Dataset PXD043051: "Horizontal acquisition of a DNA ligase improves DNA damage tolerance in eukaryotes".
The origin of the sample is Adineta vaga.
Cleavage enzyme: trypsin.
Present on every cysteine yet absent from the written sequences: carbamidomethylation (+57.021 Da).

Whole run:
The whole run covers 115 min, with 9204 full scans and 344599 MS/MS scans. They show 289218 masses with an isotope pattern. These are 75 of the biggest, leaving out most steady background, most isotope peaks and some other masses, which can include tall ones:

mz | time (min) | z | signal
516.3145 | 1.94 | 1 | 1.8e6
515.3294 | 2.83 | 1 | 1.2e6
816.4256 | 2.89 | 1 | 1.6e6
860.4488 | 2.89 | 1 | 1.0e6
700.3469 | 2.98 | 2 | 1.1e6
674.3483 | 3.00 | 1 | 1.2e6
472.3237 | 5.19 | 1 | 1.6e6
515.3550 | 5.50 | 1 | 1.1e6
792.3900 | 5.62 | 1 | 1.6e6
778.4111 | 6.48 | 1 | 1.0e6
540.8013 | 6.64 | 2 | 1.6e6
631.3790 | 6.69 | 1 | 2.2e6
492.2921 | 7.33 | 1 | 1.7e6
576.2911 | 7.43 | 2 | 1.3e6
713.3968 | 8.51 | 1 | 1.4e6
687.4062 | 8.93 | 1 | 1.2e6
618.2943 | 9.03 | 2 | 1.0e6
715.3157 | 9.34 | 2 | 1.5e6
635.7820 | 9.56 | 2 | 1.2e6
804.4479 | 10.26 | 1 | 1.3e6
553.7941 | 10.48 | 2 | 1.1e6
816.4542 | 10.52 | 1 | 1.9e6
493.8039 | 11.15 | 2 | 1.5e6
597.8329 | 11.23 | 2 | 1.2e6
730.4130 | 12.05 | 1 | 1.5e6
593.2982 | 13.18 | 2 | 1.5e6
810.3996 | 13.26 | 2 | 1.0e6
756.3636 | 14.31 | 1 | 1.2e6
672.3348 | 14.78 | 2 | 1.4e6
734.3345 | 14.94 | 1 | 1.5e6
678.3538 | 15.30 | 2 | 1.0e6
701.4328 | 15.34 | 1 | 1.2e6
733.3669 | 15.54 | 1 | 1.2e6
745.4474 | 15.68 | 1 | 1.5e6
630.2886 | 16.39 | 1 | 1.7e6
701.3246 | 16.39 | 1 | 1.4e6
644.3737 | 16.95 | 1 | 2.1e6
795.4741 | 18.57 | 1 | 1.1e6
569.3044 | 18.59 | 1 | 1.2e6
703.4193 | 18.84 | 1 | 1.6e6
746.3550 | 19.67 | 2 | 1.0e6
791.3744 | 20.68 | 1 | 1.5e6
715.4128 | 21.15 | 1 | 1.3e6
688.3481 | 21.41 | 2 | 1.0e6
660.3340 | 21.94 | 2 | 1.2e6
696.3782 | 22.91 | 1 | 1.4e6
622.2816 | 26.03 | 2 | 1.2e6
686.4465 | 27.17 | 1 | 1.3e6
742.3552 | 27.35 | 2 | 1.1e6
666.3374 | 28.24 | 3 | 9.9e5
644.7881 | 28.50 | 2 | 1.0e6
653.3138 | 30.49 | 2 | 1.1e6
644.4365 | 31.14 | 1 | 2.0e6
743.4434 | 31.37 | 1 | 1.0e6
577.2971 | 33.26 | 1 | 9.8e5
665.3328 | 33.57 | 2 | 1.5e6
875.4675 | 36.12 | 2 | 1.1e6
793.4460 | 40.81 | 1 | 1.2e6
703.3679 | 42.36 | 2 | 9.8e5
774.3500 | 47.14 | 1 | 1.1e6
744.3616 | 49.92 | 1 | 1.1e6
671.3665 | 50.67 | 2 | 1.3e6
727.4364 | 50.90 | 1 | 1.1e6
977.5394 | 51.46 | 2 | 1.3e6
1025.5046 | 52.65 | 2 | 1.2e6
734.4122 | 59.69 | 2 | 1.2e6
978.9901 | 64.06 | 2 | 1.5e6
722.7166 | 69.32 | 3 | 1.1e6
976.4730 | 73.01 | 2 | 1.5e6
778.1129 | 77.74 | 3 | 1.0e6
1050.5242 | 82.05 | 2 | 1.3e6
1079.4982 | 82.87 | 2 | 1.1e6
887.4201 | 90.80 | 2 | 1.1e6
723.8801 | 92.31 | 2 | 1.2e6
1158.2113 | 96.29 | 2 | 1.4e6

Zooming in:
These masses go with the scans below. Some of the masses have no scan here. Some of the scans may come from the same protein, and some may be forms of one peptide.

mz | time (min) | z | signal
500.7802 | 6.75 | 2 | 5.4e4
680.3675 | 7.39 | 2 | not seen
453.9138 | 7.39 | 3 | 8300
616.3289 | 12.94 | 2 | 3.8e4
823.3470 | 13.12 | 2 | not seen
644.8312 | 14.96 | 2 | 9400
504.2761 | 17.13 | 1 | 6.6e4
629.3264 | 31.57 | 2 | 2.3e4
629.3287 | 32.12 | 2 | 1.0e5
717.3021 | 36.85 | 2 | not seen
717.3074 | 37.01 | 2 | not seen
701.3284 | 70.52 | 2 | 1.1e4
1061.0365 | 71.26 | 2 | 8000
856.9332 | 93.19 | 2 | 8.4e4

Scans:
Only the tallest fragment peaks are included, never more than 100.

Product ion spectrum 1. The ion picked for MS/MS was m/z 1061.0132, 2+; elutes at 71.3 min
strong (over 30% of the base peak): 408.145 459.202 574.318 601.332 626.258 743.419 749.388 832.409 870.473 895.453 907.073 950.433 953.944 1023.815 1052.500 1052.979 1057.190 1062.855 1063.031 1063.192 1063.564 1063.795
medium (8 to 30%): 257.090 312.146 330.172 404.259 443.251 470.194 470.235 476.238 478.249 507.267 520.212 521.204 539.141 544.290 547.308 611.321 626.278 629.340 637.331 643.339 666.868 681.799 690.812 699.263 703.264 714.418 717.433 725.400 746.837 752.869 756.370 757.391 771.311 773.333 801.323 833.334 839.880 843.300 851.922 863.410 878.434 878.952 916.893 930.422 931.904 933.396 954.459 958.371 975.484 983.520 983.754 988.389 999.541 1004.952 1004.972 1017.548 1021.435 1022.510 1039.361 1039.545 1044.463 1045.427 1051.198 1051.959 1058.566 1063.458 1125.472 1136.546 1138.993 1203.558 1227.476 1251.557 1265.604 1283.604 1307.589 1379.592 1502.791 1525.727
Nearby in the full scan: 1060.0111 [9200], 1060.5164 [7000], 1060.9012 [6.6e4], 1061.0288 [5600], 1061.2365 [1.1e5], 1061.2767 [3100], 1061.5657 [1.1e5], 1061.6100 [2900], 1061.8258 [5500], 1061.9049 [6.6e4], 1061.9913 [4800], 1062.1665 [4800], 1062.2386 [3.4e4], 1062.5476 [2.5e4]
Peak assignments: 330.172 [b3+], 404.259 [y3+], 443.251 [b4+], 601.332 [a5+], 611.321 [b5-H2O+], 626.278 [y9++], 629.340 [b5+], 681.799 [y10-NH3++], 933.396 [y7-NH3+], 950.433 [y7+], 953.944 [y14++], 1039.545 [b8-NH3+], 1052.500 [p-NH3++], 1251.557 [y9+]
Matches:
  TIDLWLKWDQCEETRK 0.30

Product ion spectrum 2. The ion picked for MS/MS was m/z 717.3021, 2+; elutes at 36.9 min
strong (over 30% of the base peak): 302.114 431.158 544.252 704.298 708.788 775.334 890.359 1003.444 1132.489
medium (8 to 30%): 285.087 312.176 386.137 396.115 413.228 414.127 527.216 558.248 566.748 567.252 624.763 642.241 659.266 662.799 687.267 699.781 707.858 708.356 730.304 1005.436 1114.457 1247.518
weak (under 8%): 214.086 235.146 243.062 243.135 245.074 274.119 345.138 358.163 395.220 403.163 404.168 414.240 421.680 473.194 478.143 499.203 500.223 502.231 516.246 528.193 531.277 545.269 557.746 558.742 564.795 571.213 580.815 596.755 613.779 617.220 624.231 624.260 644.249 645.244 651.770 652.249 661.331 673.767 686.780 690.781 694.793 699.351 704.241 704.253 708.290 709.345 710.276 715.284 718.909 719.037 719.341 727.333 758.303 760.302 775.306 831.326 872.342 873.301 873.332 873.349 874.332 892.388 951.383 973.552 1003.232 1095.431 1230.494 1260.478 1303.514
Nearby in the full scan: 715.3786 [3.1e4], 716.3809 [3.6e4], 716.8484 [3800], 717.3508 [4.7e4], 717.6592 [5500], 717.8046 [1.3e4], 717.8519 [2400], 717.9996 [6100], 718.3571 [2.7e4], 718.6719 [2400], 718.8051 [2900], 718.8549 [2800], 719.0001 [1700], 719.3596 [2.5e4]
Peak assignments: none made
Matches: no confident match

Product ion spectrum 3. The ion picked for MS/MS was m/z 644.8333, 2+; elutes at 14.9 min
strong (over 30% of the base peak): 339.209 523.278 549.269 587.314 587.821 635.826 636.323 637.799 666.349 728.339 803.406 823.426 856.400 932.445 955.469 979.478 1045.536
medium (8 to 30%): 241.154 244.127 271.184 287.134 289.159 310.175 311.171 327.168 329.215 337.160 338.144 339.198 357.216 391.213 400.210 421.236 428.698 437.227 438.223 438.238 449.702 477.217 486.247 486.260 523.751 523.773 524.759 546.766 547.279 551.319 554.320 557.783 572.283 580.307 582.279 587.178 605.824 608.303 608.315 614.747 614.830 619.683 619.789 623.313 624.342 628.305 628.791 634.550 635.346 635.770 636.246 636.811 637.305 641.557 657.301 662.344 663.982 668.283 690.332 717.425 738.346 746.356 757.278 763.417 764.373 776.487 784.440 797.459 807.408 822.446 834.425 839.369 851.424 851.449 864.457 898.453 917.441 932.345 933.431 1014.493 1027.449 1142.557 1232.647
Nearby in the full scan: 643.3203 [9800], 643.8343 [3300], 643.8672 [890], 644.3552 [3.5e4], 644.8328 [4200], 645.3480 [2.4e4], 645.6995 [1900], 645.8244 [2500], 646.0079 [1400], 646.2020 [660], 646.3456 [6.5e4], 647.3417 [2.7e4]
Peak assignments: none made
Matches: unidentified

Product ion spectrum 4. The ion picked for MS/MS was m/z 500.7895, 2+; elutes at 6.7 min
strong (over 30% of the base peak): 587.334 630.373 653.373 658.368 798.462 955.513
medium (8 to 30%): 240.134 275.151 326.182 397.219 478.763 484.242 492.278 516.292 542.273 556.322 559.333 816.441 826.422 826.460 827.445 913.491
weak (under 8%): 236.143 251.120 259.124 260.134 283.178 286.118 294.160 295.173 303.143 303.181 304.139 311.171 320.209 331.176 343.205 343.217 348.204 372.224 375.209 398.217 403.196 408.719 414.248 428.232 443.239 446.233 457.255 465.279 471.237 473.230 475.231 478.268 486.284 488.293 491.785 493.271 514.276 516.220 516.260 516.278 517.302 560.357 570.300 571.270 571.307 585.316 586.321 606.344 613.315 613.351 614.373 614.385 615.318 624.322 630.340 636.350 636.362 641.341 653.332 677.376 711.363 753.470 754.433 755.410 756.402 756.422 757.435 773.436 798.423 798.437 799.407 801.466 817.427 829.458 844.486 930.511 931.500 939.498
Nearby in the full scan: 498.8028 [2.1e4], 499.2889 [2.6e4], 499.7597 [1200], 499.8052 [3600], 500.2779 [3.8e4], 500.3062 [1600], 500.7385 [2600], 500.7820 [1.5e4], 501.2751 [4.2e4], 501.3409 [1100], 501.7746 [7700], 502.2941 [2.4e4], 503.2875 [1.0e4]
Peak assignments: none made
Matches: no reliable match

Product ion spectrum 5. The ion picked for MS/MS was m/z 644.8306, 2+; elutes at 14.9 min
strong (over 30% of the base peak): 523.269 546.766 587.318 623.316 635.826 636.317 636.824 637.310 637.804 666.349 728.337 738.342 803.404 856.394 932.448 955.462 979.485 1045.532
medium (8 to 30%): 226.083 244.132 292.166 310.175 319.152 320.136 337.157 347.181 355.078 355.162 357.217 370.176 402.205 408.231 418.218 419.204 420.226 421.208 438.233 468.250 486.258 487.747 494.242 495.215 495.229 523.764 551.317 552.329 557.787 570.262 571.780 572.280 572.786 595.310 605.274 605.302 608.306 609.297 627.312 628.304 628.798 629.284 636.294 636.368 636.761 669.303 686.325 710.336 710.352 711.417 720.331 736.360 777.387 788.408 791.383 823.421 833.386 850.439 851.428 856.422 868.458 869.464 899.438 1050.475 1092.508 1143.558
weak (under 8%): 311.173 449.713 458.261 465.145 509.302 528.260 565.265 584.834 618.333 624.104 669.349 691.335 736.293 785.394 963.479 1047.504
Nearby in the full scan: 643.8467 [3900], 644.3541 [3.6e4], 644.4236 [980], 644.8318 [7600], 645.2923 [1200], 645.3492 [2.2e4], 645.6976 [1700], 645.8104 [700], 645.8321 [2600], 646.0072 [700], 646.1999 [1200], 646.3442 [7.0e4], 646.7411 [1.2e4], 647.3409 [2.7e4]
Peak assignments: none made
Matches: no peptide assigned

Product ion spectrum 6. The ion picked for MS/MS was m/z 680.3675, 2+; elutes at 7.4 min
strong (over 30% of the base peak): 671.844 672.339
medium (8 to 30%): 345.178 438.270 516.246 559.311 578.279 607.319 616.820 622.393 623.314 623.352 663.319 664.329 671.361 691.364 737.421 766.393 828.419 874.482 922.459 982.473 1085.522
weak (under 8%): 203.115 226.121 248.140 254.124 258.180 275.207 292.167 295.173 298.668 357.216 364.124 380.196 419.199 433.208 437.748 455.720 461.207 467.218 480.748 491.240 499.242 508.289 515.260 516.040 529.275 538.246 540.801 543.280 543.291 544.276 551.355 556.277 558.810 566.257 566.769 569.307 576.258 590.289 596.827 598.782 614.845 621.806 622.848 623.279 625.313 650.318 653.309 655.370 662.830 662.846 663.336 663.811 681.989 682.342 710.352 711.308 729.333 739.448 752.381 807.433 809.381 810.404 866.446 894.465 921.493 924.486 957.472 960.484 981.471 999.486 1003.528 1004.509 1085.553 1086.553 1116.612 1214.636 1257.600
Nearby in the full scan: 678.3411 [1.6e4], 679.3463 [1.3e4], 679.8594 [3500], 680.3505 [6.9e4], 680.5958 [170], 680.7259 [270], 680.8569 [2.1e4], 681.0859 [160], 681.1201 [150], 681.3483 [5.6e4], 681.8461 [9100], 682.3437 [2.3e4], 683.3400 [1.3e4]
Peak assignments: 226.121 [b2-H2O+], 258.180 [y2-NH3+], 275.207 [y2+], 357.216 [b3+], 380.196 [int(LEH)], 437.748 [y7++], 438.270 [y3+], 508.289 [int(KLEH)], 551.355 [y4+], 558.810 [y9++], 607.319 [b10++], 622.393 [y5+], 622.848 [y10++], 623.314 [b5+], 623.352 [y10++ 13C], 671.361 [p-H2O++], 671.844 [p-NH3++], 737.421 [y6+], 809.381 [b7+], 874.482 [y7+], 894.465 [a8+], 922.459 [b8+], 1003.528 [y8+], 1085.522 [b9+], 1116.612 [y9+]
Matches:
  DKLEHDAIYKK 0.99

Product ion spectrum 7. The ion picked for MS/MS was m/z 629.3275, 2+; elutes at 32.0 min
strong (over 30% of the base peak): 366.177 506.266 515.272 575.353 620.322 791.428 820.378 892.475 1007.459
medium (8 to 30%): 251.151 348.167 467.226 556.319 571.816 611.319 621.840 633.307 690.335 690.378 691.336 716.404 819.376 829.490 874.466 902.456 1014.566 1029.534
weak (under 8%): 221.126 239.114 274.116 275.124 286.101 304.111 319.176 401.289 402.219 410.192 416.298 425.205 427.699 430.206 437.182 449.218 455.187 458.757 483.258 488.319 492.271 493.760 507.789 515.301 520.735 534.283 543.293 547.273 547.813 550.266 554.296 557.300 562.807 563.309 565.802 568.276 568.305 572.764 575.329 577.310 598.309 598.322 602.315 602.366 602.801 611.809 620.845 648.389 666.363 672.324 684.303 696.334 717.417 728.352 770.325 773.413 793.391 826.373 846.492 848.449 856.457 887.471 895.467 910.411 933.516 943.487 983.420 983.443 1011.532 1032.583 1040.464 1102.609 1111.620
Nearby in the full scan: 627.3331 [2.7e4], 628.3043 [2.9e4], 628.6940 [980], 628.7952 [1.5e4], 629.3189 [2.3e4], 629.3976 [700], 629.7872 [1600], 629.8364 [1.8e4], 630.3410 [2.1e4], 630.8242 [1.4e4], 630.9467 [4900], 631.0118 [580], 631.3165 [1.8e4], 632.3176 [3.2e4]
Peak assignments: 239.114 [int(HT)], 251.151 [int(LH)], 348.167 [b3-H2O+], 366.177 [b3+], 401.289 [y3+], 449.218 [b4-H2O+], 455.187 [int(HTTN(deam))], 467.226 [b4+], 488.319 [y4+], 506.266 [y9-H2O++], 515.272 [y9++], 550.266 [b5-H2O+], 562.807 [y10-H2O++], 563.309 [y10-NH3++], 568.276 [b5+], 571.816 [y10++], 575.353 [y5+], 620.322 [p-H2O++], 690.378 [y6+], 770.325 [b7+], 773.413 [y7-H2O+], 791.428 [y7+], 874.466 [y8-H2O+], 892.475 [y8+], 1011.532 [y9-H2O+], 1029.534 [y9+]
Matches:
  DLHTTN(deam)SSLLR 0.99

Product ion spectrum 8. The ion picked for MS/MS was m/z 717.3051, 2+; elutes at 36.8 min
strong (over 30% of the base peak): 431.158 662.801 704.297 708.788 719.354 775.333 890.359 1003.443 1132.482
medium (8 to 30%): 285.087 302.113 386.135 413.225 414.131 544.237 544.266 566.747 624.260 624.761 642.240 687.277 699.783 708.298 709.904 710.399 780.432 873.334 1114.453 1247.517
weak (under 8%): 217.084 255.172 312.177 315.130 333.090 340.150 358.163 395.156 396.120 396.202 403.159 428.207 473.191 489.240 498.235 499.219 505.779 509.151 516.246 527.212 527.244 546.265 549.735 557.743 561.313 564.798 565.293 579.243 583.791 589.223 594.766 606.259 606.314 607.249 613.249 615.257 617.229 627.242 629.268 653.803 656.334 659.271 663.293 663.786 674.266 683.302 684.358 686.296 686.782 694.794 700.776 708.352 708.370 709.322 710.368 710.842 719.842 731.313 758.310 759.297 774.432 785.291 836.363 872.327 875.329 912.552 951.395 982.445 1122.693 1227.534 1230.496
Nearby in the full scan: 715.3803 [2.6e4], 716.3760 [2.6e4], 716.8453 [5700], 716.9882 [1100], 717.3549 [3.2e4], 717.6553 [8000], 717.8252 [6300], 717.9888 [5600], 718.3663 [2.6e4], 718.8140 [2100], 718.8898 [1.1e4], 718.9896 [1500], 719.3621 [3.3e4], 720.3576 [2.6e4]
Peak assignments: none made
Matches: unknown

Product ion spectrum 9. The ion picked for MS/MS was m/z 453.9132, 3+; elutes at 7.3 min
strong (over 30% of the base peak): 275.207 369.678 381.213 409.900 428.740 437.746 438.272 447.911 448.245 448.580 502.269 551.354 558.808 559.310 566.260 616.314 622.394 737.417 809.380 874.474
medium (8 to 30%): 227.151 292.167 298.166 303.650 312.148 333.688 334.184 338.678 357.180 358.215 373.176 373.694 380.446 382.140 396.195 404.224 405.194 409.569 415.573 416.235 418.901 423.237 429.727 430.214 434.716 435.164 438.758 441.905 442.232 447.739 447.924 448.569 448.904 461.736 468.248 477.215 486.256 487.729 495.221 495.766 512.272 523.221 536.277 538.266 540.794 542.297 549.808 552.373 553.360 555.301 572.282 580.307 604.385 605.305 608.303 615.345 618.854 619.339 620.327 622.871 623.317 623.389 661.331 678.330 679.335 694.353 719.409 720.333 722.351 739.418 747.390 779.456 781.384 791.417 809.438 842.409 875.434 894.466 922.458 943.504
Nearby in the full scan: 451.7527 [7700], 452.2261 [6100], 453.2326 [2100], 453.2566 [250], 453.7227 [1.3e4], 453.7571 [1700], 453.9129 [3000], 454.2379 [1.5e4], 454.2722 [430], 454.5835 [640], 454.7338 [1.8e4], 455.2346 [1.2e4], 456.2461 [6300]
Same neutral mass as scan 6, in a different charge state and at about the same time. Shared peaks include scan 6's y2+, y3+, y4+, y5+, y6+, y7+, y7++ and y9++.
Peak assignments: 275.207 [y2+], 292.167 [int(YK)], 303.650 [b5-NH3++], 369.678 [b6++], 396.195 [b7-H2O++], 405.194 [b7++], 415.573 [y10+++], 428.740 [y7-H2O++], 437.746 [y7++], 438.272 [y3+], 447.911 [p-H2O+++], 448.245 [p-NH3+++], 448.580 [p-NH3+++ 13C], 461.736 [b8++], 468.248 [b4-H2O+], 486.256 [b4+], 495.221 [int(LEHD)], 502.269 [y8++], 549.808 [y9-H2O++], 551.354 [y4+], 558.808 [y9++], 559.310 [y9++ 13C], 605.305 [b5-H2O+], 622.394 [y5+], 623.317 [b5+], 719.409 [y6-H2O+], 720.333 [b6-H2O+], 737.417 [y6+], 781.384 [a7+], 809.380 [b7+], 874.474 [y7+], 894.466 [a8+], 922.458 [b8+]
Matches:
  DKLEHDAIYKK 0.99

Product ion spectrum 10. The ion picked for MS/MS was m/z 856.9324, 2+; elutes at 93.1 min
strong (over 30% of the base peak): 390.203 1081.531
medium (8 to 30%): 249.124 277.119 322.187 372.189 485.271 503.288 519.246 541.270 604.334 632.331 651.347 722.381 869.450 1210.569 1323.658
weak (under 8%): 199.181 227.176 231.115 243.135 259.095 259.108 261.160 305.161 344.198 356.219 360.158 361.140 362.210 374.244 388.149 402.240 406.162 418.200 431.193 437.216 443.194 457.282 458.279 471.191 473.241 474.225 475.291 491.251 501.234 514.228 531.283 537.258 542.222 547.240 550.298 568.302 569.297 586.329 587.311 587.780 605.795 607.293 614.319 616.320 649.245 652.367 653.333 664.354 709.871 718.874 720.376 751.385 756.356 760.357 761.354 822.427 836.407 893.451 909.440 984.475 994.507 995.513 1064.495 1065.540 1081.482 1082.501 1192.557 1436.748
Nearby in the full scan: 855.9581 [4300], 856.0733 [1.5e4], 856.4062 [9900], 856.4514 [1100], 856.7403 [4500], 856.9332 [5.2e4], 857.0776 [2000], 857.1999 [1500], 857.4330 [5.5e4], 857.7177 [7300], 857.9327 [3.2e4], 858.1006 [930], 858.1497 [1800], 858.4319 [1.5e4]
Peak assignments: 199.181 [int(LL-CO)], 227.176 [int(LL)], 243.135 [int(LE)], 249.124 [a2+], 259.108 [b2-H2O+], 261.160 [int(FL)], 277.119 [b2+], 305.161 [y2-NH3+], 322.187 [y2+], 356.219 [int(LLE)], 360.158 [int(PDF)], 362.210 [a3+], 372.189 [b3-H2O+], 374.244 [int(FLL)], 390.203 [b3+], 431.193 [int(PDFA)], 437.216 [y3+], 475.291 [a4+], 485.271 [b4-H2O+], 503.288 [b4+], 541.270 [y9++], 550.298 [y4+], 604.334 [a5+], 605.795 [y10++], 614.319 [b5-H2O+], 632.331 [b5+], 651.347 [y5+], 653.333 [y11-H2O++], 709.871 [y12-H2O++], 718.874 [y12++], 722.381 [y6+], 869.450 [y7+], 984.475 [y8+], 1064.495 [y9-NH3+], 1081.531 [y9+], 1192.557 [y10-H2O+], 1210.569 [y10+], 1323.658 [y11+], 1436.748 [y12+]
Matches:
  EFLLEPDFATIDFR 0.50
  EFLIEPDFATIDFR 0.50
Further peaks fit a co-eluting peptide: LCYVALDFEQEMATAASTSSLEK (3+, m/z 855.40): 607.293 [b5+], 664.354 [y6+], 720.376 [b6+], 751.385 [y7+], 994.507 [y10+], 1065.540 [y11+]

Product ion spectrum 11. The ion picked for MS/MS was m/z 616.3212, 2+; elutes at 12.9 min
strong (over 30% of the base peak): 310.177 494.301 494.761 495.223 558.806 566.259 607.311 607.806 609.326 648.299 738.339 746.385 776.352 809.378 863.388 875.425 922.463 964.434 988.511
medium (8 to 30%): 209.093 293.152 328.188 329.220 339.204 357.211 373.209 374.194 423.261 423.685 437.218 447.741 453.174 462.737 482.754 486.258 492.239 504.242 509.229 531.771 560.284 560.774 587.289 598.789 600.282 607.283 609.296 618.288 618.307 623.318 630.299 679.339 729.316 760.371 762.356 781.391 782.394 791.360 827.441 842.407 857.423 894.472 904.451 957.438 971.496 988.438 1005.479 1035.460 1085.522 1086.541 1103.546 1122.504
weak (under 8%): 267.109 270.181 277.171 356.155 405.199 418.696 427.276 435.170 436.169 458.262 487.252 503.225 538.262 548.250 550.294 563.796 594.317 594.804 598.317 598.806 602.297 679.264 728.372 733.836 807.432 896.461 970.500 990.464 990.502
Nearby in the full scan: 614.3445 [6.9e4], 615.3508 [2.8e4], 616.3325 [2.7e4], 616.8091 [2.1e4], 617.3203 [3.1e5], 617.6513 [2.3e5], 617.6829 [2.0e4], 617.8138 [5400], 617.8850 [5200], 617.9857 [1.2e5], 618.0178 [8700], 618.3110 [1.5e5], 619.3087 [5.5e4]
Against scan 9, the neutral mass is about 128.09 Da lighter. The peaks in common include that scan's b4+, b5+, b7+, b7++ and b8+. Moved by the same mass: that scan's y3+ to 310.177 (y2+ here), y4+ to 423.261 (y3+ here), y5+ to 494.301 (y4+ here), y6+ to 609.326 (y5+ here), y7+ to 746.385 (y6+ here).
Peak assignments: 267.109 [int(EH)], 293.152 [y2-NH3+], 310.177 [y2+], 329.220 [a3+], 339.204 [b3-H2O+], 357.211 [b3+], 405.199 [b7++], 423.261 [y3+], 437.218 [int(HDAI)], 453.174 [int(EHDA)], 458.262 [a4+], 486.258 [b4+], 494.301 [y4+], 494.761 [y8++], 495.223 [int(LEHD)], 550.294 [y9-NH3++], 558.806 [y9++], 607.311 [p-H2O++], 607.806 [p-NH3++], 609.326 [y5+], 623.318 [b5+], 728.372 [y6-H2O+], 738.339 [b6+], 746.385 [y6+], 791.360 [b7-H2O+], 809.378 [b7+], 857.423 [y7-H2O+], 875.425 [y7+], 894.472 [a8+], 904.451 [b8-H2O+], 922.463 [b8+], 970.500 [y8-H2O+], 971.496 [y8-NH3+], 988.511 [y8+], 1085.522 [b9+]
Matches:
  DKLEHDAIYK 0.99

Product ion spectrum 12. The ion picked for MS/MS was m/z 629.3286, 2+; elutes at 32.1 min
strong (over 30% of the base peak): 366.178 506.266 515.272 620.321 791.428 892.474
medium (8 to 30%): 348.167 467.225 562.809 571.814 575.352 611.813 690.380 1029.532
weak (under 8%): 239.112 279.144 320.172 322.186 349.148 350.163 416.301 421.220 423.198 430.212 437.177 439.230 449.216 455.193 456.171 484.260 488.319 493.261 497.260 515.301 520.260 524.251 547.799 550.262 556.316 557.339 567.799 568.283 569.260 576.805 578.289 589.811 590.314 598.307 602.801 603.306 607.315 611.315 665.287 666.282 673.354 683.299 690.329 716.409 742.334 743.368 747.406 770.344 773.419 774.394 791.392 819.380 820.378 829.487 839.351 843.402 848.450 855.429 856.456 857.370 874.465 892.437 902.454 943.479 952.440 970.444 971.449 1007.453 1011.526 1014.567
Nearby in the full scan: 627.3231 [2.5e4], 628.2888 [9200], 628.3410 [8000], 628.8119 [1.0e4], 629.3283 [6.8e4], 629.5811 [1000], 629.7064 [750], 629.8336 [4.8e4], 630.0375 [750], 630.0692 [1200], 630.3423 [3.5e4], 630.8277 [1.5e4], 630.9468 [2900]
Same precursor as scan 7 and at about the same time. The peaks in common include that scan's y4+, y5+, y6+, y7+, y8+, y9+, y9++ and y10++.
Peak assignments: 239.112 [int(HT)], 348.167 [b3-H2O+], 366.178 [b3+], 439.230 [a4+], 449.216 [b4-H2O+], 455.193 [int(HTTN(deam))], 467.225 [b4+], 488.319 [y4+], 506.266 [y9-H2O++], 515.272 [y9++], 550.262 [b5-H2O+], 557.339 [y5-H2O+], 562.809 [y10-H2O++], 568.283 [b5+], 571.814 [y10++], 575.352 [y5+], 620.321 [p-H2O++], 665.287 [b6-H2O+], 666.282 [b6-NH3+], 673.354 [y6-NH3+], 683.299 [b6+], 690.380 [y6+], 742.334 [a7+], 770.344 [b7+], 773.419 [y7-H2O+], 774.394 [y7-NH3+], 791.428 [y7+], 839.351 [b8-H2O+], 857.370 [b8+], 874.465 [y8-H2O+], 892.474 [y8+], 952.440 [b9-H2O+], 970.444 [b9+], 1011.526 [y9-H2O+], 1029.532 [y9+]
Matches:
  DLHTTN(deam)SSLLR 0.99

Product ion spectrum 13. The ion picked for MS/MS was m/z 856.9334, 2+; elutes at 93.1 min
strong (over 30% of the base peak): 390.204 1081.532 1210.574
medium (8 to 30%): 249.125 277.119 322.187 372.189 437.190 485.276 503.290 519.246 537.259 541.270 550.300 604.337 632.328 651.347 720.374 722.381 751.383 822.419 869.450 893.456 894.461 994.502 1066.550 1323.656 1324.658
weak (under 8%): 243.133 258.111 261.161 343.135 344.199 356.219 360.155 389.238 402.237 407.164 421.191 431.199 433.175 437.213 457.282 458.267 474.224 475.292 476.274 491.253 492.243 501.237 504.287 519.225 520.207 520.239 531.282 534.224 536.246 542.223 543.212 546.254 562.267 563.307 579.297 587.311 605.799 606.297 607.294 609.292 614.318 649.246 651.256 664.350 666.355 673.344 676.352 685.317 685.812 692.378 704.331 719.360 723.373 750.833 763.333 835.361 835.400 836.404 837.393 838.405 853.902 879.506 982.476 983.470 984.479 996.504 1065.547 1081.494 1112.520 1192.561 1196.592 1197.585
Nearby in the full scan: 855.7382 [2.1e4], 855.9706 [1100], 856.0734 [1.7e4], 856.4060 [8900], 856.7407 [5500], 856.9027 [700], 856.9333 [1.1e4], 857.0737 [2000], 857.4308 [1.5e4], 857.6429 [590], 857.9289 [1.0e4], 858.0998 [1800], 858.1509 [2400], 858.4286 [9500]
Peak assignments: 243.133 [int(LE)], 249.125 [a2+], 261.161 [int(FL)], 277.119 [b2+], 322.187 [y2+], 356.219 [int(LLE)], 360.155 [int(PDF)], 372.189 [b3-H2O+], 390.204 [b3+], 437.213 [y3+], 475.292 [a4+], 485.276 [b4-H2O+], 503.290 [b4+], 541.270 [y9++], 550.300 [y4+], 604.337 [a5+], 605.799 [y10++], 606.297 [y10++ 13C], 614.318 [b5-H2O+], 632.328 [b5+], 651.347 [y5+], 722.381 [y6+], 869.450 [y7+], 984.479 [y8+], 1081.532 [y9+], 1192.561 [y10-H2O+], 1210.574 [y10+], 1323.656 [y11+], 1324.658 [y11+ 13C]
Matches:
  EFLLEPDFATIDFR 0.50
  EFLIEPDFATIDFR 0.50
Further peaks fit a co-eluting peptide: LCYVALDFEQEMATAASTSSLEK (3+, m/z 855.40): 389.238 [y3+], 476.274 [y4+], 563.307 [y5+], 607.294 [b5+], 664.350 [y6+], 720.374 [b6+], 751.383 [y7+], 822.419 [y8+], 835.400 [b7+], 893.456 [y9+], 982.476 [b8+], 994.502 [y10+], 1065.547 [y11+]

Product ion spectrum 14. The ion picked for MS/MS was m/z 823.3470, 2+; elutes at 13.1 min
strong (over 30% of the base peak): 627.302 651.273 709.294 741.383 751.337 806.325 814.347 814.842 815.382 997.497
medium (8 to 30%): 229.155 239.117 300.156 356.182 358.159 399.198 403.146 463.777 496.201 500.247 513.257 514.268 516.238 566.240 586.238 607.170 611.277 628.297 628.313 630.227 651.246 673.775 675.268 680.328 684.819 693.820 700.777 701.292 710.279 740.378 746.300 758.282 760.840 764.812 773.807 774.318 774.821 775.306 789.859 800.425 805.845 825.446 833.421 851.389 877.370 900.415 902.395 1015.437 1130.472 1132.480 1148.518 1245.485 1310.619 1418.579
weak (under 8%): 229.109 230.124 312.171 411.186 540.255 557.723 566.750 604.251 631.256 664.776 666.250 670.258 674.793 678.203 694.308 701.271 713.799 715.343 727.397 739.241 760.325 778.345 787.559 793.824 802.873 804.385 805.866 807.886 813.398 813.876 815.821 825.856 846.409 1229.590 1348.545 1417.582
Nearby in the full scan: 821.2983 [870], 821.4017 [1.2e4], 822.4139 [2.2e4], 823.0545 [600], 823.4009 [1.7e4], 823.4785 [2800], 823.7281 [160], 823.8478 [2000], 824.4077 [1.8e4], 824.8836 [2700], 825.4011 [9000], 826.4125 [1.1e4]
Peak assignments: 300.156 [b3+], 403.146 [int(ATDD)], 513.257 [y4+], 516.238 [b5+], 627.302 [y5+], 631.256 [b6+], 664.776 [y11-H2O++], 673.775 [y11++], 700.777 [y12-NH3++], 709.294 [y12++], 740.378 [y6+], 764.812 [y13-H2O++], 773.807 [y13++], 814.347 [p-H2O++], 814.842 [p-NH3++], 900.415 [y7+], 1015.437 [y8+], 1130.472 [y9+], 1245.485 [y10+], 1417.582 [y12+], 1418.579 [y12+ 13C]
Matches:
  VEATDDDCLNSNHR 0.99

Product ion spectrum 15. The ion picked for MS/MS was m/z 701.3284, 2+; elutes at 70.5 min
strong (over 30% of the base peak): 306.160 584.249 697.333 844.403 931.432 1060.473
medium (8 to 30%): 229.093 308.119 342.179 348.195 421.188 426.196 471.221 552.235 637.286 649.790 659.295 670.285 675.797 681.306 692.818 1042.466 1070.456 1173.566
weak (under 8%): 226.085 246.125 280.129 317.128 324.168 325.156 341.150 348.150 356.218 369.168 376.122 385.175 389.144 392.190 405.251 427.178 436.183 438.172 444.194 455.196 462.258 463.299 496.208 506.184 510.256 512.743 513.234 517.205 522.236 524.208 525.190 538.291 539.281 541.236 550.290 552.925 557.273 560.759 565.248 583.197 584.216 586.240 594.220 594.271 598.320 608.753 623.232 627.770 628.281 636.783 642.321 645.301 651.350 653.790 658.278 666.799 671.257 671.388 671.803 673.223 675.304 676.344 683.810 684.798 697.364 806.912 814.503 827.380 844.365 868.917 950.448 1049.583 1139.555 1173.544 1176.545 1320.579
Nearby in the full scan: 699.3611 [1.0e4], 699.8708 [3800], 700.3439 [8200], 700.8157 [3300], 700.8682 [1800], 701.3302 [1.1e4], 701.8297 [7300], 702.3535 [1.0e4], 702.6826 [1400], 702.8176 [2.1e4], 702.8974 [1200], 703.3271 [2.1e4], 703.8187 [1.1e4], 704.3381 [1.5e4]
Peak assignments: 229.093 [b2+], 306.160 [y2+], 324.168 [b3-H2O+], 325.156 [b3-NH3+], 342.179 [b3+], 348.195 [int(SFI)], 421.188 [y3+], 471.221 [b4+], 522.236 [y8-NH3++], 584.249 [y4+], 692.818 [p-NH3++], 697.333 [y5+], 827.380 [y6-NH3+], 844.403 [y6+], 931.432 [y7+], 1042.466 [y8-H2O+], 1060.473 [y8+], 1173.566 [y9+]
Matches:
  NNLESFIYDMR 0.99

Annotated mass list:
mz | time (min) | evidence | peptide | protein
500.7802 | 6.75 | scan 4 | unknown | -
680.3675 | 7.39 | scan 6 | DKLEHDAIYKK | Hypoxia up-regulated protein 1 (A0A814I0F3)
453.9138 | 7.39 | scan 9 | DKLEHDAIYKK | Hypoxia up-regulated protein 1 (A0A814I0F3)
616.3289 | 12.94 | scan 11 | DKLEHDAIYK | Hypoxia up-regulated protein 1 (A0A814I0F3)
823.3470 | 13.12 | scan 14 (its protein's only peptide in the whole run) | VEATDDDCLNSNHR | Cadherin domain-containing protein (A0A813MJH1) (rests on one peptide)
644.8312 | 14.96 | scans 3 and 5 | unknown | -
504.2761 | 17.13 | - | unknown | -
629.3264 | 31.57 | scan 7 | DLHTTN(deam)SSLLR | Hypoxia up-regulated protein 1 (A0A814I0F3)
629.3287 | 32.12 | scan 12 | DLHTTN(deam)SSLLR | Hypoxia up-regulated protein 1 (A0A814I0F3)
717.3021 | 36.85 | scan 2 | unknown | -
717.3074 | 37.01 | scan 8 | unknown | -
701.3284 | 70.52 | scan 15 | NNLESFIYDMR | Hypoxia up-regulated protein 1 (A0A814I0F3)
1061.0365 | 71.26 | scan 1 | TIDLWLKWDQCEETRK (only a guess) | Alpha-D-phosphohexomutase alpha/beta/alpha domain-containing protein (A0A816HQI0), if the peptide is right
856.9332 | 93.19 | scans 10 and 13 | EFLLEPDFATIDFR (I or L uncertain) | Hypoxia up-regulated protein 1 (A0A814I0F3)

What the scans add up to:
- Scans 6, 7, 9, 10, 11, 12, 13 and 15: 5 peptides of Hypoxia up-regulated protein 1 (JYZ213_LOCUS16941, A0A814I0F3, Adineta steineri). These scans cover residues 791-812 and 869-893 of its 995 residues.